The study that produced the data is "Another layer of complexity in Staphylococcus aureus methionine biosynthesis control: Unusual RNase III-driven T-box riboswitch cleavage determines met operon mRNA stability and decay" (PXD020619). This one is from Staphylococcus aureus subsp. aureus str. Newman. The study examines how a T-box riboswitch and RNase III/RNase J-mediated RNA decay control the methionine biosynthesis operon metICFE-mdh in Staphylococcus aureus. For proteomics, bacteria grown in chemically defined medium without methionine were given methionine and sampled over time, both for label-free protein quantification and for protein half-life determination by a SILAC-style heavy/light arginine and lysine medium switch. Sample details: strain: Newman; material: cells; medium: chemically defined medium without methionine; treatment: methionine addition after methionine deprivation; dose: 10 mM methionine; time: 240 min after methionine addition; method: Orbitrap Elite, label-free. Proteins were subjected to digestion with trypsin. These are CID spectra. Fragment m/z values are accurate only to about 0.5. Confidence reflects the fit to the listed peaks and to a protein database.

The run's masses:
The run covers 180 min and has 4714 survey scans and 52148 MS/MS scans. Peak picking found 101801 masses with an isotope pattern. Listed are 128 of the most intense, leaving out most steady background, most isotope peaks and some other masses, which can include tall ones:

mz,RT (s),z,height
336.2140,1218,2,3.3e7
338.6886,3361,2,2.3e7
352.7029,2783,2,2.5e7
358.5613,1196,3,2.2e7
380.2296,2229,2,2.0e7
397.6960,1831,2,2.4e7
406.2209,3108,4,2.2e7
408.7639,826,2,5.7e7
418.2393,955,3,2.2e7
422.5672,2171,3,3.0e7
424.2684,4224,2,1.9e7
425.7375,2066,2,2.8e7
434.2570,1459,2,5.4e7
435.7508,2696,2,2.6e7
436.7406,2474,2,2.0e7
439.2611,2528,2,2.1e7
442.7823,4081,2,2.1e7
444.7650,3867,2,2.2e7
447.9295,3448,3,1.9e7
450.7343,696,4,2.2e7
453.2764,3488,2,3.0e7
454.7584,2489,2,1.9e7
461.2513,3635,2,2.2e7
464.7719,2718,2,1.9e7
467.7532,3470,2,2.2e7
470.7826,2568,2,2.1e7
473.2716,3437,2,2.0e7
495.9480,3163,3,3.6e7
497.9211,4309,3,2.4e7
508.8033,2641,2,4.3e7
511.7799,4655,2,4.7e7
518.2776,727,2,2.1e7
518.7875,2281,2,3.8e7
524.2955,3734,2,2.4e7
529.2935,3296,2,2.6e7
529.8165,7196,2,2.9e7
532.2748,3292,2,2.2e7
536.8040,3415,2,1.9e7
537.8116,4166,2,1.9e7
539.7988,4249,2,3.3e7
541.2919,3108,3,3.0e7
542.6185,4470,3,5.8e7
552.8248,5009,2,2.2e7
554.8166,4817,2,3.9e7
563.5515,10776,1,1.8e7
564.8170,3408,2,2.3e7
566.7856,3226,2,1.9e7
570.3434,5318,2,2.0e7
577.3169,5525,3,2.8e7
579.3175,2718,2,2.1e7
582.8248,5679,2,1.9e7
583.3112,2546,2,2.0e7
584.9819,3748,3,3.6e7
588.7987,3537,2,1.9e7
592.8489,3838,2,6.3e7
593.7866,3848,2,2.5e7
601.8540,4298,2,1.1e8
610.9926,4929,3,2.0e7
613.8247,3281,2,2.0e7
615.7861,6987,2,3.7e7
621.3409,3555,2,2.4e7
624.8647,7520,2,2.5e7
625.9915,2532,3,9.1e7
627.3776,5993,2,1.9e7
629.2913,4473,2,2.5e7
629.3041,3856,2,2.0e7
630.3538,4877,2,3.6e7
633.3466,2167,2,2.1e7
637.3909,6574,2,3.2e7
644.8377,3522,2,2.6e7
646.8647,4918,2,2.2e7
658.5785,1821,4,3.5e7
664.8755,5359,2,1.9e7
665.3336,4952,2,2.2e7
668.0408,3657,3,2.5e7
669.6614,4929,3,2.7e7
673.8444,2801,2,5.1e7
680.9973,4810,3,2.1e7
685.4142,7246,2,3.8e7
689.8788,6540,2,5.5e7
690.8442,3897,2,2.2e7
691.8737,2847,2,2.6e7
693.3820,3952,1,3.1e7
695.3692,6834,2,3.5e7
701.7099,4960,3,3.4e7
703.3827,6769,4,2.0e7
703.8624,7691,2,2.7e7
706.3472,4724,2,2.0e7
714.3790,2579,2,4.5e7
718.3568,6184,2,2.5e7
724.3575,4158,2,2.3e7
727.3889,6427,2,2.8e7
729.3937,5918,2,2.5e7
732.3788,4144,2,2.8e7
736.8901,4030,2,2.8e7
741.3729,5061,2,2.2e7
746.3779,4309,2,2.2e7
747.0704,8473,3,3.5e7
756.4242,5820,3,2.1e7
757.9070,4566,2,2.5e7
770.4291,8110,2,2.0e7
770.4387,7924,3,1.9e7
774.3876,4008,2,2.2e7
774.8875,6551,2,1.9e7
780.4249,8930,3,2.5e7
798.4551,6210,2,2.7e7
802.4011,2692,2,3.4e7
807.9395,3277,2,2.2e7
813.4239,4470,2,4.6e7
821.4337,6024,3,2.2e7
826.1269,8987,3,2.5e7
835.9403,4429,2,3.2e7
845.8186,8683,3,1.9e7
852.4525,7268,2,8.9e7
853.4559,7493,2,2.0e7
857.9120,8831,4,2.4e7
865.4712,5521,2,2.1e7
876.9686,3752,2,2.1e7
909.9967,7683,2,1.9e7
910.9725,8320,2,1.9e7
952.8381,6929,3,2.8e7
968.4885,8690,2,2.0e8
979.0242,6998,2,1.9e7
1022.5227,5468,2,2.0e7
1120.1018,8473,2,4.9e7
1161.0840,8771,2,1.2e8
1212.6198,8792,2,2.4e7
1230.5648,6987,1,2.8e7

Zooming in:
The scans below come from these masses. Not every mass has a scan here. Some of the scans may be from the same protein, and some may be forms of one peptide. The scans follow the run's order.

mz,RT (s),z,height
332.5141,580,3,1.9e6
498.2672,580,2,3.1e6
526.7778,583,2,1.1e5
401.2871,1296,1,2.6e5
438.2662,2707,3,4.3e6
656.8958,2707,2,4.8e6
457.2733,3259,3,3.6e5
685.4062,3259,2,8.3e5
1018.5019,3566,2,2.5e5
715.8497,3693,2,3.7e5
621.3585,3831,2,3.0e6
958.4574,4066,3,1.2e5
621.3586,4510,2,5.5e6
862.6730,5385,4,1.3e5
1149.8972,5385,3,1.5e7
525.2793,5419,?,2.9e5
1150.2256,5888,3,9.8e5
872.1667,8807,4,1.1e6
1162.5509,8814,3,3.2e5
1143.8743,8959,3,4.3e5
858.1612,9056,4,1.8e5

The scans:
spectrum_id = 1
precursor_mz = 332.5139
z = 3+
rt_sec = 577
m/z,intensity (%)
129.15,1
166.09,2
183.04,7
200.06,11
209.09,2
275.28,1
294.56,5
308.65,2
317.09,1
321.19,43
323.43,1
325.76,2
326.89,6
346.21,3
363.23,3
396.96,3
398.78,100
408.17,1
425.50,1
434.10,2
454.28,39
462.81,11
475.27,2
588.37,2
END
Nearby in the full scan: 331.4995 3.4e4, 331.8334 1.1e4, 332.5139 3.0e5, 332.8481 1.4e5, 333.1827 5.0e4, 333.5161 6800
Best match: AQAHIEAGAK, high, 99%
Ions assigned: b2-NH3 183.04; b2 200.06; y6^2 294.56; b6^2 325.76; y4 346.21; y7^2 363.23; y8^2 398.78; b4 408.17; y9^2 462.81; y5 475.27; y6 588.37

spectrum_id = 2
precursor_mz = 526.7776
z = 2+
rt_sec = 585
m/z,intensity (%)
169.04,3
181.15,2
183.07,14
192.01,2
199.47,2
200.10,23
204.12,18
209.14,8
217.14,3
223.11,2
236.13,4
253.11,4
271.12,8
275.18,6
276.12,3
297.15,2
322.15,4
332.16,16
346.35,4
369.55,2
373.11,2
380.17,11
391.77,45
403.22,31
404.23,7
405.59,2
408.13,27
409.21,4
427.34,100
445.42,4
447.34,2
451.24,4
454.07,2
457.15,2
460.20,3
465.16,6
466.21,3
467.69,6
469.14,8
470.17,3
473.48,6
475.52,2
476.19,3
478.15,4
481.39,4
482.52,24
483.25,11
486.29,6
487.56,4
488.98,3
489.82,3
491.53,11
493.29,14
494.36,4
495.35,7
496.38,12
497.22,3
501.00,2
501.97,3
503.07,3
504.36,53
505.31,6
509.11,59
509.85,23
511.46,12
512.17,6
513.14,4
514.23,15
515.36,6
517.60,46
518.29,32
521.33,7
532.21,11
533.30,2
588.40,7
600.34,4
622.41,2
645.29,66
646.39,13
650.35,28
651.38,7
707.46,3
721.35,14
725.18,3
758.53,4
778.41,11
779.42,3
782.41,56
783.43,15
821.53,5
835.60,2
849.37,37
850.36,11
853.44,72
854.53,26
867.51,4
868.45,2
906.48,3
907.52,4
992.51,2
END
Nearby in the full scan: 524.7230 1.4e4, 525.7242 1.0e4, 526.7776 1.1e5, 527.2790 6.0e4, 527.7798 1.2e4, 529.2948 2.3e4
Best match: unidentified

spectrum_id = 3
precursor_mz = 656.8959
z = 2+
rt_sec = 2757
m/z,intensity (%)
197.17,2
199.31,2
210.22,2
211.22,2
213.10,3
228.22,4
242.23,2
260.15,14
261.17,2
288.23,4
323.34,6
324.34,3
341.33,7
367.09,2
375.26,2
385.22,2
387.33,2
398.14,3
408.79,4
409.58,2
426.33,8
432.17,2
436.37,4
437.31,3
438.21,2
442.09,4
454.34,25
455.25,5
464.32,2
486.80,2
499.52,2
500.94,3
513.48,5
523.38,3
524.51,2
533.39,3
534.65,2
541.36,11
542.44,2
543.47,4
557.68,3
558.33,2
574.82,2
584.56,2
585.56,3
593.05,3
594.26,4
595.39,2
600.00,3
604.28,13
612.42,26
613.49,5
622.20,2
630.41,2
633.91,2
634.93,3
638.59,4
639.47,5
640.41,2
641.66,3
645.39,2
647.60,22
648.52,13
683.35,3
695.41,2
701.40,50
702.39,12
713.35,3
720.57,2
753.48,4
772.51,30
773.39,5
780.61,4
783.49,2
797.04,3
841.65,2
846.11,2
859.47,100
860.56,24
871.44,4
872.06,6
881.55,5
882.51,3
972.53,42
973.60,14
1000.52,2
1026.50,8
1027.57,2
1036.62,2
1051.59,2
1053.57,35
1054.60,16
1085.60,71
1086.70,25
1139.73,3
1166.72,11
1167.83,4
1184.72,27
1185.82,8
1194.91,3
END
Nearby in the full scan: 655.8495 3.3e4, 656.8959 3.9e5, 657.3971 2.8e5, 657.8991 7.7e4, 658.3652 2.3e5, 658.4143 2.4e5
Best match: KVLISAPATGDLK, high, 99%
Ions assigned: b2-H2O 210.22; b2 228.22; y2-H2O 242.23; y2 260.15; b3-H2O 323.34; b3 341.33; y3 375.26; a4 426.33; b4-H2O 436.37; b4 454.34; b4 M+1 455.25; y10^2 486.80; a5 513.48; b5-H2O 523.38; y5 533.39; b5 541.36; b5 M+1 542.44; y6 604.28; b6 612.42; b6 M+1 613.49; y7-H2O 683.35; y7 701.40; y7 M+1 702.39; y8 772.51; y8 M+1 773.39; b8 780.61; y9 859.47; y9 M+1 860.56; b9 881.55; b9 M+1 882.51; y10 972.53; y10 M+1 973.60; b11-NH3 1036.62; b11 1053.57; b11 M+1 1054.60; y11 1085.60; y11 M+1 1086.70; b12 1166.72; b12 M+1 1167.83; y12 1184.72; y12 M+1 1185.82

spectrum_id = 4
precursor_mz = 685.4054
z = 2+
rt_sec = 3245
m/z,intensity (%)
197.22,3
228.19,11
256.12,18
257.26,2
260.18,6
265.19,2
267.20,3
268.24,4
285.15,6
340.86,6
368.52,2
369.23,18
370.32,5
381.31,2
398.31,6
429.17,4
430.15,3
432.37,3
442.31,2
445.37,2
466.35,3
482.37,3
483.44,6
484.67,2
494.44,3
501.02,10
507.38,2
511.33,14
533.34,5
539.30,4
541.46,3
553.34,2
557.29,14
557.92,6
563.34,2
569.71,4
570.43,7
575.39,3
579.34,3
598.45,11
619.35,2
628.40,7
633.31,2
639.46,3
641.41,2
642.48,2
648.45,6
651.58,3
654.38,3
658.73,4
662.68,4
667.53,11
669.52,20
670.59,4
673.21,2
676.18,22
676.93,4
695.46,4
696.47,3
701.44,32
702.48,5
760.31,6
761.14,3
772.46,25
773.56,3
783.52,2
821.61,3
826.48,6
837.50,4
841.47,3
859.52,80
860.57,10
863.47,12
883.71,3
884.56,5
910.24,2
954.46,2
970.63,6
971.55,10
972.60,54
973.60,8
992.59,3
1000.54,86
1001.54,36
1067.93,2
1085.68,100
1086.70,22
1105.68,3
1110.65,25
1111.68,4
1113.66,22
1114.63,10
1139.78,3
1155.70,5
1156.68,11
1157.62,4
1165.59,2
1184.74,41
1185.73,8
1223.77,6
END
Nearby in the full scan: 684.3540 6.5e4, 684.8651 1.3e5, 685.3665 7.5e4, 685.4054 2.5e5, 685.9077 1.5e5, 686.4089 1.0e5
Best match: (cam)-KVLISAPATGDLK, low, 45% or K(cam)VLISAPATGDLK, low, 40%
Ions assigned, assuming the first: y2 260.18; b2-H2O 267.20; b2-NH3 268.24; b3-NH3 381.31; b3 398.31; y4 432.37; a4 483.44; b4-NH3 494.44; b4 511.33; y5 533.34; a5 570.43; b5 598.45; b6 669.52; b6 M+1 670.59; y7 701.44; y7 M+1 702.48; y8 772.46; y8 M+1 773.56; b8 837.50; y9-H2O 841.47; y9 859.52; y9 M+1 860.57; y10 972.60; y10 M+1 973.60; y11 1085.68; y11 M+1 1086.70; b11 1110.65; b11 M+1 1111.68; y12 1184.74; y12 M+1 1185.73; b12 1223.77

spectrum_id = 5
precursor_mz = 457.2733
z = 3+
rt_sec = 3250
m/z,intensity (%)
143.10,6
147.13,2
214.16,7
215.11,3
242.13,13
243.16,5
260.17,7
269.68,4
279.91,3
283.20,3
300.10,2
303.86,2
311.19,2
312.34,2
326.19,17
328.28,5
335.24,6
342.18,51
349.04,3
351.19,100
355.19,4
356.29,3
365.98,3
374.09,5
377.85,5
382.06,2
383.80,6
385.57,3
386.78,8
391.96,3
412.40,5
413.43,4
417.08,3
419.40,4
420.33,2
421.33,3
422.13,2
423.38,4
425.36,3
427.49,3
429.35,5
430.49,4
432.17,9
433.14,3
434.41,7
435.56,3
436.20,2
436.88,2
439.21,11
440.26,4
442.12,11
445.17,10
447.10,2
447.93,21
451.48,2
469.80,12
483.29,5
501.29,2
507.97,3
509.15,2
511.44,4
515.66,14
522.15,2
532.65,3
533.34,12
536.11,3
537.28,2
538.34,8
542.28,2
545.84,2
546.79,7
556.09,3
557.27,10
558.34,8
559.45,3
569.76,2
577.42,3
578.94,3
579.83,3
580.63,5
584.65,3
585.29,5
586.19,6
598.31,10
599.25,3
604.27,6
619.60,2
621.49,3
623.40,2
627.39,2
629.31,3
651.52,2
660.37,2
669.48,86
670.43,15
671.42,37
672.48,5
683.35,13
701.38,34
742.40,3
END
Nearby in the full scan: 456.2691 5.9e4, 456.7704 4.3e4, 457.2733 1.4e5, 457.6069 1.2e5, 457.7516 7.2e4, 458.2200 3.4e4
Best match: (cam)-KVLISAPATGDLK, low, 45% or K(cam)VLISAPATGDLK, very low, 15%
Ions assigned, assuming the first: y1 147.13; y2-H2O 242.13; y2 260.17; b6-H2O^2 326.19; y7-H2O^2 342.18; y7^2 351.19; y4 432.17; y4 M+1 433.14; b9^2 469.80; b4 511.44; y5 533.34; b5 598.31; b5 M+1 599.25; y6 604.27; b6 669.48; b6 M+1 670.43; y7-H2O 683.35; y7 701.38

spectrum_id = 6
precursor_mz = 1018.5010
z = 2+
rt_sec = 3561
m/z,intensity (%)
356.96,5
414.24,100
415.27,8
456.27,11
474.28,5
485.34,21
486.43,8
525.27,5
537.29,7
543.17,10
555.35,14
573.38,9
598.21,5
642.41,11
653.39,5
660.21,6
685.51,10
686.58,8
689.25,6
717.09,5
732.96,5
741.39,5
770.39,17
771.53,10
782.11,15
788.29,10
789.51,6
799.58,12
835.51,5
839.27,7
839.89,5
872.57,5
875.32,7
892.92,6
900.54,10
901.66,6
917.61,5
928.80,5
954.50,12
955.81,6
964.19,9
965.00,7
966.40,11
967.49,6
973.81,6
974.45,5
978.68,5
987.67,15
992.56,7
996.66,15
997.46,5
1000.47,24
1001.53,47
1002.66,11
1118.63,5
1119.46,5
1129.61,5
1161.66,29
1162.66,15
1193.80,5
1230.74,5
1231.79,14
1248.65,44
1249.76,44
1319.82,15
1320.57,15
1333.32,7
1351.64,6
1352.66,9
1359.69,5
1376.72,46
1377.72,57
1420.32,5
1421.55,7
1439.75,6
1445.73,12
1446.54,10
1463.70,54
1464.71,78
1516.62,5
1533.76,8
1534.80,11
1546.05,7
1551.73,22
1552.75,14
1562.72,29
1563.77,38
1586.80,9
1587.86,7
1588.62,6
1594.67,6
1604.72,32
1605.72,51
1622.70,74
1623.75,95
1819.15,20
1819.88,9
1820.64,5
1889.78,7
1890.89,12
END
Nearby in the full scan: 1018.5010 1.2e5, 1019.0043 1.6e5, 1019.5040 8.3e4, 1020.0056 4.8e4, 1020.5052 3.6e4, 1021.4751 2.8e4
Best match: GSETVVSGASC(cam)TTNSLAPVAK, high, 99%
Ions assigned: y4 414.24; y4 M+1 415.27; b5-H2O 456.27; b5 474.28; y5 485.34; y5 M+1 486.43; b6-H2O 555.35; b6 573.38; b7-H2O 642.41; y7 685.51; b9-H2O 770.39; b9-H2O M+1 771.53; y16^2 782.11; b9 788.29; y8 799.58; b10 875.32; y9 900.54; y9 M+1 901.66; y10 1001.53; y10 M+1 1002.66; b12-H2O 1118.63; y11 1161.66; y11 M+1 1162.66; y12-H2O 1230.74; y12 1248.65; y13 1319.82; b14 1351.64; y14-NH3 1359.69; y14 1376.72; b15-NH3 1421.55; y15-H2O 1445.73; y15-H2O M+1 1446.54; y15 1463.70; b16-H2O 1533.76; b16 1551.73; b16 M+1 1552.75; y16 1562.72; a17 1594.67; b17-H2O 1604.72; b17-NH3 1605.72; b17 1622.70; b20 1889.78

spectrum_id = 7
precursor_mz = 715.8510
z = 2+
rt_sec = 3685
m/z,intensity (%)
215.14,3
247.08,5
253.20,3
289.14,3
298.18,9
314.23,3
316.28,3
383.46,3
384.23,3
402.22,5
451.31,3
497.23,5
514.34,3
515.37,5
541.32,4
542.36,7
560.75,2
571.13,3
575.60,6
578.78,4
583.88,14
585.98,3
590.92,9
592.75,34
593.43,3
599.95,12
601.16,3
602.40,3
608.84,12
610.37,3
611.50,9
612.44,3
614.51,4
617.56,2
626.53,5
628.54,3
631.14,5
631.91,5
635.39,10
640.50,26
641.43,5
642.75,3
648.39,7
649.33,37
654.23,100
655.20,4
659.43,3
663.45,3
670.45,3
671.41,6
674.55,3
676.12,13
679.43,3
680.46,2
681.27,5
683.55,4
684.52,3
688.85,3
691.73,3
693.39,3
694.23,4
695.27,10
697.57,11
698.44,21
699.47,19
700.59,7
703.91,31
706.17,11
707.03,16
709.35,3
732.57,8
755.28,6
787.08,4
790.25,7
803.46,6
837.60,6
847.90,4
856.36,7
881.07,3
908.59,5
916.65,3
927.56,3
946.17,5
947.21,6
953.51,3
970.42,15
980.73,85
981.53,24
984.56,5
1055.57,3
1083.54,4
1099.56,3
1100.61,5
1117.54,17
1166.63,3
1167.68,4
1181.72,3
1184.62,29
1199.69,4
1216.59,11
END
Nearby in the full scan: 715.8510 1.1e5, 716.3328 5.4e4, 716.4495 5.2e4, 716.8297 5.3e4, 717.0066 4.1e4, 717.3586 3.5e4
Best match: TIVFNTNHQELD, high, 99%
Ions assigned: b2 215.14; y2 247.08; b3 314.23; b10^2 592.75; y10-H2O^2 599.95; y10^2 608.84; a6 648.39; b11^2 649.33; b6-NH3 659.43; precursor-H2O^2 707.03; y6 755.28; y7 856.36; b8 927.56; y8 970.42; b9 1055.57; y9-H2O 1099.56; y9 1117.54; b10-H2O 1166.63; b10 1184.62; y10 1216.59

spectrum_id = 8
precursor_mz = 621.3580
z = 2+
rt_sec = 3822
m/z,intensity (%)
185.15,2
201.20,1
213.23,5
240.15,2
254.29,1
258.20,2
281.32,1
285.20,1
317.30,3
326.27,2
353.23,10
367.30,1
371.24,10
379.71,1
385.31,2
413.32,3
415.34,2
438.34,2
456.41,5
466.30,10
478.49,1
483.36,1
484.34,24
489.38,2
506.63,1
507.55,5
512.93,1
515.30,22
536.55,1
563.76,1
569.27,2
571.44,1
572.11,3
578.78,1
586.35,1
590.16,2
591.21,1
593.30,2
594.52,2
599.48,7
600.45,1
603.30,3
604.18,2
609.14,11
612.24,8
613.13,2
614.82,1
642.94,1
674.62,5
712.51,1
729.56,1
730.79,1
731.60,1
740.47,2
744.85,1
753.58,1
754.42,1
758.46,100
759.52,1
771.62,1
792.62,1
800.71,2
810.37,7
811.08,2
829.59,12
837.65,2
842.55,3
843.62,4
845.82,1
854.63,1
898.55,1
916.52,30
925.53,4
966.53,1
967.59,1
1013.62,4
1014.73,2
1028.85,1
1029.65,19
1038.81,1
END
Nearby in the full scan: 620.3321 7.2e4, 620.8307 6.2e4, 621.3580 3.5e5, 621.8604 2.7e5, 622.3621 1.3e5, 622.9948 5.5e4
Best match: no peptide assigned

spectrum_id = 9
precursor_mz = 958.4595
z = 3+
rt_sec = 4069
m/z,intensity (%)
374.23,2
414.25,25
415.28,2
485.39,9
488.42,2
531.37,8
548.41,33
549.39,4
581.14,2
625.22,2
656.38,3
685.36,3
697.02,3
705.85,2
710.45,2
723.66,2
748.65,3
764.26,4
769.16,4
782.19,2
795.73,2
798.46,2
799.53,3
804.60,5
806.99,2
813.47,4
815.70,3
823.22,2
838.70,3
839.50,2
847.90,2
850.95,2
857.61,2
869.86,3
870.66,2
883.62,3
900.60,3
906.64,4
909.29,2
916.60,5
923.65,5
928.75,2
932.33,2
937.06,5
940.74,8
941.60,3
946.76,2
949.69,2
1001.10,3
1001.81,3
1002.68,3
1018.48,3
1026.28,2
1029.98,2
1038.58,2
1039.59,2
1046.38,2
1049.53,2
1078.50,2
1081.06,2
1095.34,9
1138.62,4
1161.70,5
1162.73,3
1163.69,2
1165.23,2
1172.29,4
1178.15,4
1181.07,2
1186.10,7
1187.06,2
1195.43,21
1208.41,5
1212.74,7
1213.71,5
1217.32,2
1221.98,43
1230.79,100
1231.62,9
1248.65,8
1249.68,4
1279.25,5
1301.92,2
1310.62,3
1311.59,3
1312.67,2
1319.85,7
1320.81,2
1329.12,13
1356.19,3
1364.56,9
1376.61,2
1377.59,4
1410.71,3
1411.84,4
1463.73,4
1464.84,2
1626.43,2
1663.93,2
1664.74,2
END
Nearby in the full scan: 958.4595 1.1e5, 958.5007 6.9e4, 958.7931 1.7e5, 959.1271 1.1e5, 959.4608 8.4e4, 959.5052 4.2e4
Relative to scan 6, the neutral mass is about 837.37 Da heavier. The peaks in common include that scan's y7, y8, y9, y10, y11, y12, y15 and y16^2. Shifted by that mass: scan 6's b5 to 1311.59 (b12 here), b6 to 1410.71 (b13 here).
Best match: TNHQELDGSETVVSGASC(cam)TTNSLAPVAK, high, 99%
Ions assigned: y4 414.25; y4 M+1 415.28; y5 485.39; y7 685.36; y16^2 782.19; y8 799.53; b16^2 813.47; y9 900.60; b18^2 937.06; y10 1001.81; b21^2 1095.34; b22^2 1138.62; y11 1161.70; y11 M+1 1162.73; b23^2 or b11-NH3 1195.43; b11 1212.74; b11 M+1 1213.71; b24-H2O^2 or b24-NH3^2 1221.98; b24^2 1230.79; y12 1248.65; y12 M+1 1249.68; b25^2 1279.25; b12 1311.59; b12 M+1 1312.67; b27^2 1364.56; b13 1410.71; y15 1463.73; y15 M+1 1464.84

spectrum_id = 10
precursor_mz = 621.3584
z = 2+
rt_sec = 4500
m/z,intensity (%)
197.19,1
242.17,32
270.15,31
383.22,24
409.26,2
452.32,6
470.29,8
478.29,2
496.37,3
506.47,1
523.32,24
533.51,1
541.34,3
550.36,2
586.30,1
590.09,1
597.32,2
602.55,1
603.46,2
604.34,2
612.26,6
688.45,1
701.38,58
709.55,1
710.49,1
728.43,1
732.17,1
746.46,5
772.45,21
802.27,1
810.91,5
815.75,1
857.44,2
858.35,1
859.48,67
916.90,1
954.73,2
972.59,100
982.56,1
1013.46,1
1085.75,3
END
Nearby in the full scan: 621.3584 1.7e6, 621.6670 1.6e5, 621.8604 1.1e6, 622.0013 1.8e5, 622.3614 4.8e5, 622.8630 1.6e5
Against scan 3, the neutral mass is about 71.08 Da lighter. The peaks in common include scan 3's y6, y7, y8, y9, y10 and y11. Moved by the same mass: scan 3's b3 to 270.15 (b2 here), b4 to 383.22 (b3 here), b5 to 470.29 (b4 here), b6 to 541.34 (b5 here), b11 to 982.56 (b10 here).
Best match: (cam)-VLISAPATGDLK, medium, 80%
Ions assigned: a2 242.17; b2 270.15; b3 383.22; b4-H2O 452.32; b4 470.29; b5-H2O 523.32; b5 541.34; y6 604.34; precursor-H2O^2 612.26; y7 701.38; y8 772.45; y9 859.48; y10 972.59; b10 982.56; y11 1085.75

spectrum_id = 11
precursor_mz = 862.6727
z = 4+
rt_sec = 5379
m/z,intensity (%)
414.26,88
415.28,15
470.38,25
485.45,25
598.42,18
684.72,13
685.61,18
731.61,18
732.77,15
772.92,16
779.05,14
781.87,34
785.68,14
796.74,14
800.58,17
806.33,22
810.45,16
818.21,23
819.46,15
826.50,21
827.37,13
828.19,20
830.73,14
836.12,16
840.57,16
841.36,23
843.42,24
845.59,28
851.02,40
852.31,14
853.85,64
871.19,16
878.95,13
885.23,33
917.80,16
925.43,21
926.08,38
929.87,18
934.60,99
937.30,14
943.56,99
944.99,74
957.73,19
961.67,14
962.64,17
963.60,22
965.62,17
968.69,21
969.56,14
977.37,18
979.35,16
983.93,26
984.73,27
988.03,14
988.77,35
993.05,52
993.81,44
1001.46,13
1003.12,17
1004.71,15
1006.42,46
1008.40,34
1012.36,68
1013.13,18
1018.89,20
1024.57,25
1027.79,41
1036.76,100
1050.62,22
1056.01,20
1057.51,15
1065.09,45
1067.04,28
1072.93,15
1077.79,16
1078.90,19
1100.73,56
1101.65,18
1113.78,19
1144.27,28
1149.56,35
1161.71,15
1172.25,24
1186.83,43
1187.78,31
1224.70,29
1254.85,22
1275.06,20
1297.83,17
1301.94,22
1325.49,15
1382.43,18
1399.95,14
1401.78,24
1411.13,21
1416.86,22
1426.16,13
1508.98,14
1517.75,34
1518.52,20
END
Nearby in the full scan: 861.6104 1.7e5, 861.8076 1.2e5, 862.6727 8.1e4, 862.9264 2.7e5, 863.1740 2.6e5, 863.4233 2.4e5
Against scan 9, this peptide measures about 574.31 Da heavier. Recurring here: scan 9's y4, y5, y7, y10, y11 and y16^2. Moved by the same mass, divided by the ion's charge: that scan's b16^2 to 1100.73 (b21^2 here), b21^2 to 1382.43 (b26^2 here), b24^2 to 1517.75 (b29^2 here).
Best match: TIVFNTNHQELDGSETVVSGASC(cam)TTNSLAPVAK, high, 99%
Ions assigned: y4 414.26; y4 M+1 415.28; y5 485.45; y6 598.42; y7 685.61; b14^2 779.05; y16^2 781.87; b15^2 843.42; b17-H2O^2 934.60; b17^2 943.56; b18^2 993.05; y10 1001.46; y21^2 1018.89; b19^2 1036.76; b20^2 1065.09; b21^2 1100.73; b22^2 1144.27; y11 1161.71; b11 1297.83; b26^2 1382.43; b29^2 1517.75

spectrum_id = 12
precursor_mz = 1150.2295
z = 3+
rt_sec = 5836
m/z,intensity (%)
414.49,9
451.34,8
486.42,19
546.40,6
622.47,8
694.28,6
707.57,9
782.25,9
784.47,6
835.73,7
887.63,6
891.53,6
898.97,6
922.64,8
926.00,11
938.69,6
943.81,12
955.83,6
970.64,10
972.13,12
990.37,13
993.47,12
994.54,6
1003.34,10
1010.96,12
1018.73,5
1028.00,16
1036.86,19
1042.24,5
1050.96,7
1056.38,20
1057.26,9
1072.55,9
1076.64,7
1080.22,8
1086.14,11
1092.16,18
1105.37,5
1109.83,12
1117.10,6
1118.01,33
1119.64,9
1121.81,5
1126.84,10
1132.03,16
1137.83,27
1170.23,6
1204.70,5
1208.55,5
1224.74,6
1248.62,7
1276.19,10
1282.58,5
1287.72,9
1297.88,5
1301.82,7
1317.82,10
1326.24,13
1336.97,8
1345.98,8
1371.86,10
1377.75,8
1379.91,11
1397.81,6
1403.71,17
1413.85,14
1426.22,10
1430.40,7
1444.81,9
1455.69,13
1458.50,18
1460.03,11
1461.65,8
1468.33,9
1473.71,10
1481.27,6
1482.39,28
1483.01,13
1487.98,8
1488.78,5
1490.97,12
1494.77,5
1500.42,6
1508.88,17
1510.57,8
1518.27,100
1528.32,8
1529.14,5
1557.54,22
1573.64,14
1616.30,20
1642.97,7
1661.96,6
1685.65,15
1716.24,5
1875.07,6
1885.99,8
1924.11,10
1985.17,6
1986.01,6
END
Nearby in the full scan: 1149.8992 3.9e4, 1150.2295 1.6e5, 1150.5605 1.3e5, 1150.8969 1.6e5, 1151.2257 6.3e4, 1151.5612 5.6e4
Best match: TIVFNTN(deam)HQELDGSETVVSGASC(cam)TTNSLAPVAK, very low, 35% or TIVFN(deam)TNHQELDGSETVVSGASC(cam)TTNSLAPVAK, very low, 30% or TIVFNTNHQ(deam)ELDGSETVVSGASC(cam)TTNSLAPVAK, very low, 15%
Ions assigned, assuming the first: b12^2 707.57; y16^2 or y8-NH3 782.25; b17^2 943.81; y20^2 990.37; b18^2 993.47; y21^2 1018.73; b19-H2O^2 1028.00; b19^2 1036.86; b9 1056.38; b9 M+1 1057.26; b21-H2O^2 1092.16; b23^2 1224.74; y12 1248.62; b27^2 1426.22; b28-H2O^2 1473.71; b28^2 1482.39; y29^2 1494.77; b29^2 1518.27; b14 1557.54; b31^2 1616.30

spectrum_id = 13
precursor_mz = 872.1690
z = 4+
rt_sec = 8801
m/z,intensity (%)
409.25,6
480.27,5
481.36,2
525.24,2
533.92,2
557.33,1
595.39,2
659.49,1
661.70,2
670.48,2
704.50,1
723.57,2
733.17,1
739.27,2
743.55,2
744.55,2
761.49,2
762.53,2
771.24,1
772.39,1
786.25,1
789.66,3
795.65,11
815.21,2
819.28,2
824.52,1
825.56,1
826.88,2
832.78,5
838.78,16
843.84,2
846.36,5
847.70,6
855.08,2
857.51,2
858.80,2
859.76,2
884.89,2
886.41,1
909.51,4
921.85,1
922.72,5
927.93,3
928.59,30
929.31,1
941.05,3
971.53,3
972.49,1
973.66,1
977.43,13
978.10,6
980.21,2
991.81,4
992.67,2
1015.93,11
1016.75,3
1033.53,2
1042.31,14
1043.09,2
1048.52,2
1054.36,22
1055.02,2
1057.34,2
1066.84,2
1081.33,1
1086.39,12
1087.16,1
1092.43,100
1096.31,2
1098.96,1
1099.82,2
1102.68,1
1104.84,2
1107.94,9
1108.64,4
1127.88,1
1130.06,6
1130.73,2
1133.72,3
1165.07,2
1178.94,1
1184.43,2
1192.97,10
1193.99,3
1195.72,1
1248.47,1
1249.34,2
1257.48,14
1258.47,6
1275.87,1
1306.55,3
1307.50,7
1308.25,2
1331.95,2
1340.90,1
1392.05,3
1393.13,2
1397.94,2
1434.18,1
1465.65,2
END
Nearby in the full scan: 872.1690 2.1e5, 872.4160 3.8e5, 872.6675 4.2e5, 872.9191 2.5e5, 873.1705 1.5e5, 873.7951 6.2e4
Best match: VLNDDFGLVEGLMTTIH(cam)AYTGDQNTQDAPHR, low, 50% or VLNDDFGLVEGLMTTIHAYTGD(cam)QNTQDAPHR, very low, 15%
Ions assigned, assuming the first: y3 409.25; y4 480.27; y4 M+1 481.36; y5 595.39; y21^3 795.65; y22^3 838.78; y25^3 928.59; y16^2 941.05; y26^3 977.43; y27^3 1015.93; y18^2 1042.31; y9-H2O 1048.52; y19^2 1107.94; y21^2 1192.97; y22^2 1257.48; y23^2 1306.55

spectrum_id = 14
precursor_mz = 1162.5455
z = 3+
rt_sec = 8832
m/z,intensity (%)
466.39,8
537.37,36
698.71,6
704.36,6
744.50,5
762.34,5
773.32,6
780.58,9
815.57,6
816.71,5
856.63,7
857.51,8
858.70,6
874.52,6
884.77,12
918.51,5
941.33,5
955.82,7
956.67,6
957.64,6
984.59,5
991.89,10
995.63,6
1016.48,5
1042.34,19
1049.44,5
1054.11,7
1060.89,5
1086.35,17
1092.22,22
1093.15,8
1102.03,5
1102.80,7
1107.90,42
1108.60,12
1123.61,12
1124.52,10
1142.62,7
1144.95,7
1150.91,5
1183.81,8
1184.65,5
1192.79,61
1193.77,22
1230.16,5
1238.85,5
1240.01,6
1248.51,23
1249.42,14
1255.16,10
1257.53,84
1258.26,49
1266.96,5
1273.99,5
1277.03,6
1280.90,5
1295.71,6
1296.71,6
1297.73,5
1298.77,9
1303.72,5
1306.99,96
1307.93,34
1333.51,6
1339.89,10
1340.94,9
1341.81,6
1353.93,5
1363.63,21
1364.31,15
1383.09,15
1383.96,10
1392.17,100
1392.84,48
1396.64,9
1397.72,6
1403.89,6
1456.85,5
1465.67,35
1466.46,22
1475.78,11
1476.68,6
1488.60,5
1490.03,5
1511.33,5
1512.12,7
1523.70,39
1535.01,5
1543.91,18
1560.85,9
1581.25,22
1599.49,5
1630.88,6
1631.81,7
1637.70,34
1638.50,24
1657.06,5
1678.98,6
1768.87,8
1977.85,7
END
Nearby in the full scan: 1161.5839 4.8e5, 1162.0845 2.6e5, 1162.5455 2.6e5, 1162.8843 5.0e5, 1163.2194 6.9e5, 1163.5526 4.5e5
Best match: VLNDDFGLVEGLMTTIHAYTGDQNTQDAPH(cam)R, medium, 70%
Ions assigned: y3 466.39; y4 537.37; b6 704.36; y6-H2O 762.34; y13^2 or y6 780.58; b8-NH3 857.51; b8 874.52; y15^2 884.77; y17^2 991.89; y8 995.63; y18^2 1042.34; y29^3 1092.22; y19^2 1107.90; y9 1123.61; b11-NH3 1142.62; y21-H2O^2 1183.81; y21^2 1192.79; y22^2 1257.53; y11 1295.71; y11 M+1 1296.71; y23^2 1306.99; y24^2 1363.63; y12 1396.64; y12 M+1 1397.72; y26^2 1465.67; y14 1630.88; y14 M+1 1631.81; y29^2 1637.70

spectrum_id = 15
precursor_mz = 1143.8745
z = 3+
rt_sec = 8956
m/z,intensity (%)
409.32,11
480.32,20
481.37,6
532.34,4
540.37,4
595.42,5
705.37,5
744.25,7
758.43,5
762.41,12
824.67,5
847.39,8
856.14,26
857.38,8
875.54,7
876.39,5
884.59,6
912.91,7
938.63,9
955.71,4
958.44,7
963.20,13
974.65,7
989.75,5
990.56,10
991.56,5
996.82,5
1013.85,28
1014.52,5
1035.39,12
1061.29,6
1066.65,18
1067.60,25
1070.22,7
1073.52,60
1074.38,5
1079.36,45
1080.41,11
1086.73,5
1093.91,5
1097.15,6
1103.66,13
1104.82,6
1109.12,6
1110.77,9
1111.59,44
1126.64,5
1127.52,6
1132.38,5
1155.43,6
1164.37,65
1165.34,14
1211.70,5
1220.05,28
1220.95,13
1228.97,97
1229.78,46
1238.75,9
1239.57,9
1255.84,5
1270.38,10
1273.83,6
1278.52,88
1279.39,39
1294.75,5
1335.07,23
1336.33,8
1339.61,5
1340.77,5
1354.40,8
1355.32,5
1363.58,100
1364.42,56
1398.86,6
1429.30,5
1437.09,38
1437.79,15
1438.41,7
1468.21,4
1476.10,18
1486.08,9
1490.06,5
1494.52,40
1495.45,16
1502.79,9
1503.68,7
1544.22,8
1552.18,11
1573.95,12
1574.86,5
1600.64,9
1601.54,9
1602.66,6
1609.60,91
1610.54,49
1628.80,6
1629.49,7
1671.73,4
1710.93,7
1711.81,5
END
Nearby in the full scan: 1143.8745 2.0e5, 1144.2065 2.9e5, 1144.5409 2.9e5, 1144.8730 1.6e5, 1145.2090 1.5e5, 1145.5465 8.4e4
Best match: VLNDDFGLVEGLMTTIHAYTGDQ(deam)NTQDAPHR, low, 50% or VLNDDFGLVEGLMTTIHAYTGDQN(deam)TQDAPHR, very low, 30% or VLNDDFGLVEGLMTTIHAYTGDQNTQ(deam)DAPHR, very low, 5%
Ions assigned, assuming the first: y3 409.32; y4 480.32; y4 M+1 481.37; y5 595.42; y6-H2O 705.37; y16^2 912.91; y8 938.63; y18^2 1013.85; y28^3 1035.39; y9 1067.60; y29^3 1073.52; y19^2 1079.36; y21^2 1164.37; y22-H2O^2 1220.05; y22^2 1228.97; y11 1239.57; y23^2 1278.52; y24^2 1335.07; b25^2 1354.40; y25^2 1363.58; y26^2 1437.09; b27^2 1476.10; y27^2 1494.52; y28^2 1552.18; y29^2 1609.60

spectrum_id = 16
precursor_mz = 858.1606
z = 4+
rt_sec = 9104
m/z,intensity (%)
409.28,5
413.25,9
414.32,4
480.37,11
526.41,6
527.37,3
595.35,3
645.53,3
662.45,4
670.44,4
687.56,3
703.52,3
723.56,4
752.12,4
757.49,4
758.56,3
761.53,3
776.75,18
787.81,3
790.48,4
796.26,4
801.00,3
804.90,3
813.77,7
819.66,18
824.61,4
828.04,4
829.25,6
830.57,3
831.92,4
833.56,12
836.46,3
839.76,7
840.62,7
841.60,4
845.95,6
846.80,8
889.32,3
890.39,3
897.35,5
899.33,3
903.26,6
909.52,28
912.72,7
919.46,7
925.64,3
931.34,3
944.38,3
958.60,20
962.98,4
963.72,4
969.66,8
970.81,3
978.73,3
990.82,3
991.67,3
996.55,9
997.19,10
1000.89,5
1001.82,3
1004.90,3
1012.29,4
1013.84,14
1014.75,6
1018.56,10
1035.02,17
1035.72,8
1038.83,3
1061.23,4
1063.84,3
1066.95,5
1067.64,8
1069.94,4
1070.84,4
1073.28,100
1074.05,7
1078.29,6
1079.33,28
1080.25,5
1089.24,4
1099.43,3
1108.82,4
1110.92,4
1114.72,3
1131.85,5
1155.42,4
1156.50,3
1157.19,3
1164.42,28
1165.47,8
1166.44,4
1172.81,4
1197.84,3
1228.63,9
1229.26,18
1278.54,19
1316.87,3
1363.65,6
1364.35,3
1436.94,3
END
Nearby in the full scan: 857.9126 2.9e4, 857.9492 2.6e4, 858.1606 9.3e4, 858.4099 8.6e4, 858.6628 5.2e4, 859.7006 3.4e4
Best match: VLNDDFGLVEGLMTTIHAYTGDQNTQDAPHR at M+1, very low, 35% or VLNDDFGLVEGLMTTIHAYTGDQN(deam)TQDAPHR, very low, 25% or VLNDDFGLVEGLMTTIHAYTGDQ(deam)NTQDAPHR, very low, 15% or VLNDDFGLVEGLMTTIHAYTGDQNTQ(deam)DAPHR, very low, 5%
Ions assigned, assuming the first: y3 409.28; y4 480.37; y5 595.35; y21^3 776.75; y22^3 819.66; y25^3 909.52; y27^3 996.55; y18^2 1013.84; y28^3 1035.02; y29^3 1073.28; y19^2 1079.33; y21^2 or y10-NH3 1164.42; y22^2 1228.63; y23^2 1278.54

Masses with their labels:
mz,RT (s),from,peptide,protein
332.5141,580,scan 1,AQAHIEAGAK,gapA
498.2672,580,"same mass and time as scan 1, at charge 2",AQAHIEAGAK,gapA
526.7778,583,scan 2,no label,-
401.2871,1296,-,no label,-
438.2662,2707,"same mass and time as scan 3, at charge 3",KVLISAPATGDLK,gapA
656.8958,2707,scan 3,KVLISAPATGDLK,gapA
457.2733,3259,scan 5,(cam)-KVLISAPATGDLK (only a guess),"gapA, if the peptide is right"
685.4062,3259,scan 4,(cam)-KVLISAPATGDLK (site uncertain),gapA
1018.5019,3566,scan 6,GSETVVSGASC(cam)TTNSLAPVAK,gapA
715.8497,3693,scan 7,TIVFNTNHQELD,gapA
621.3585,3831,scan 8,no label,-
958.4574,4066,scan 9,TNHQELDGSETVVSGASC(cam)TTNSLAPVAK,gapA
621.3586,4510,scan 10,(cam)-VLISAPATGDLK (uncertain),"gapA, if the peptide is right"
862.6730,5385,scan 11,TIVFNTNHQELDGSETVVSGASC(cam)TTNSLAPVAK,gapA
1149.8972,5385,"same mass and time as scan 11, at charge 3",TIVFNTNHQELDGSETVVSGASC(cam)TTNSLAPVAK,gapA
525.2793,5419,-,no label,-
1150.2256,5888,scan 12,TIVFNTN(deam)HQELDGSETVVSGASC(cam)TTNSLAPVAK (only a guess),"gapA, if the peptide is right"
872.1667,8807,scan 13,VLNDDFGLVEGLMTTIH(cam)AYTGDQNTQDAPHR (uncertain),"gapA, if the peptide is right"
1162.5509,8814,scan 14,VLNDDFGLVEGLMTTIHAYTGDQNTQDAPH(cam)R (uncertain),"gapA, if the peptide is right"
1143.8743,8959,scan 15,VLNDDFGLVEGLMTTIHAYTGDQ(deam)NTQDAPHR (site uncertain),gapA
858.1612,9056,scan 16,VLNDDFGLVEGLMTTIHAYTGDQNTQDAPHR at M+1 (modification uncertain),gapA

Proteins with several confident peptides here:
- Scans 1, 3, 4, 6, 7, 9, 11, 15 and 16: 7 peptides of Glyceraldehyde-3-phosphate dehydrogenase (gapA, P0A038). These scans cover residues 106-192 of its 336 residues. Scans 5, 10, 12, 13 and 14 may belong here too.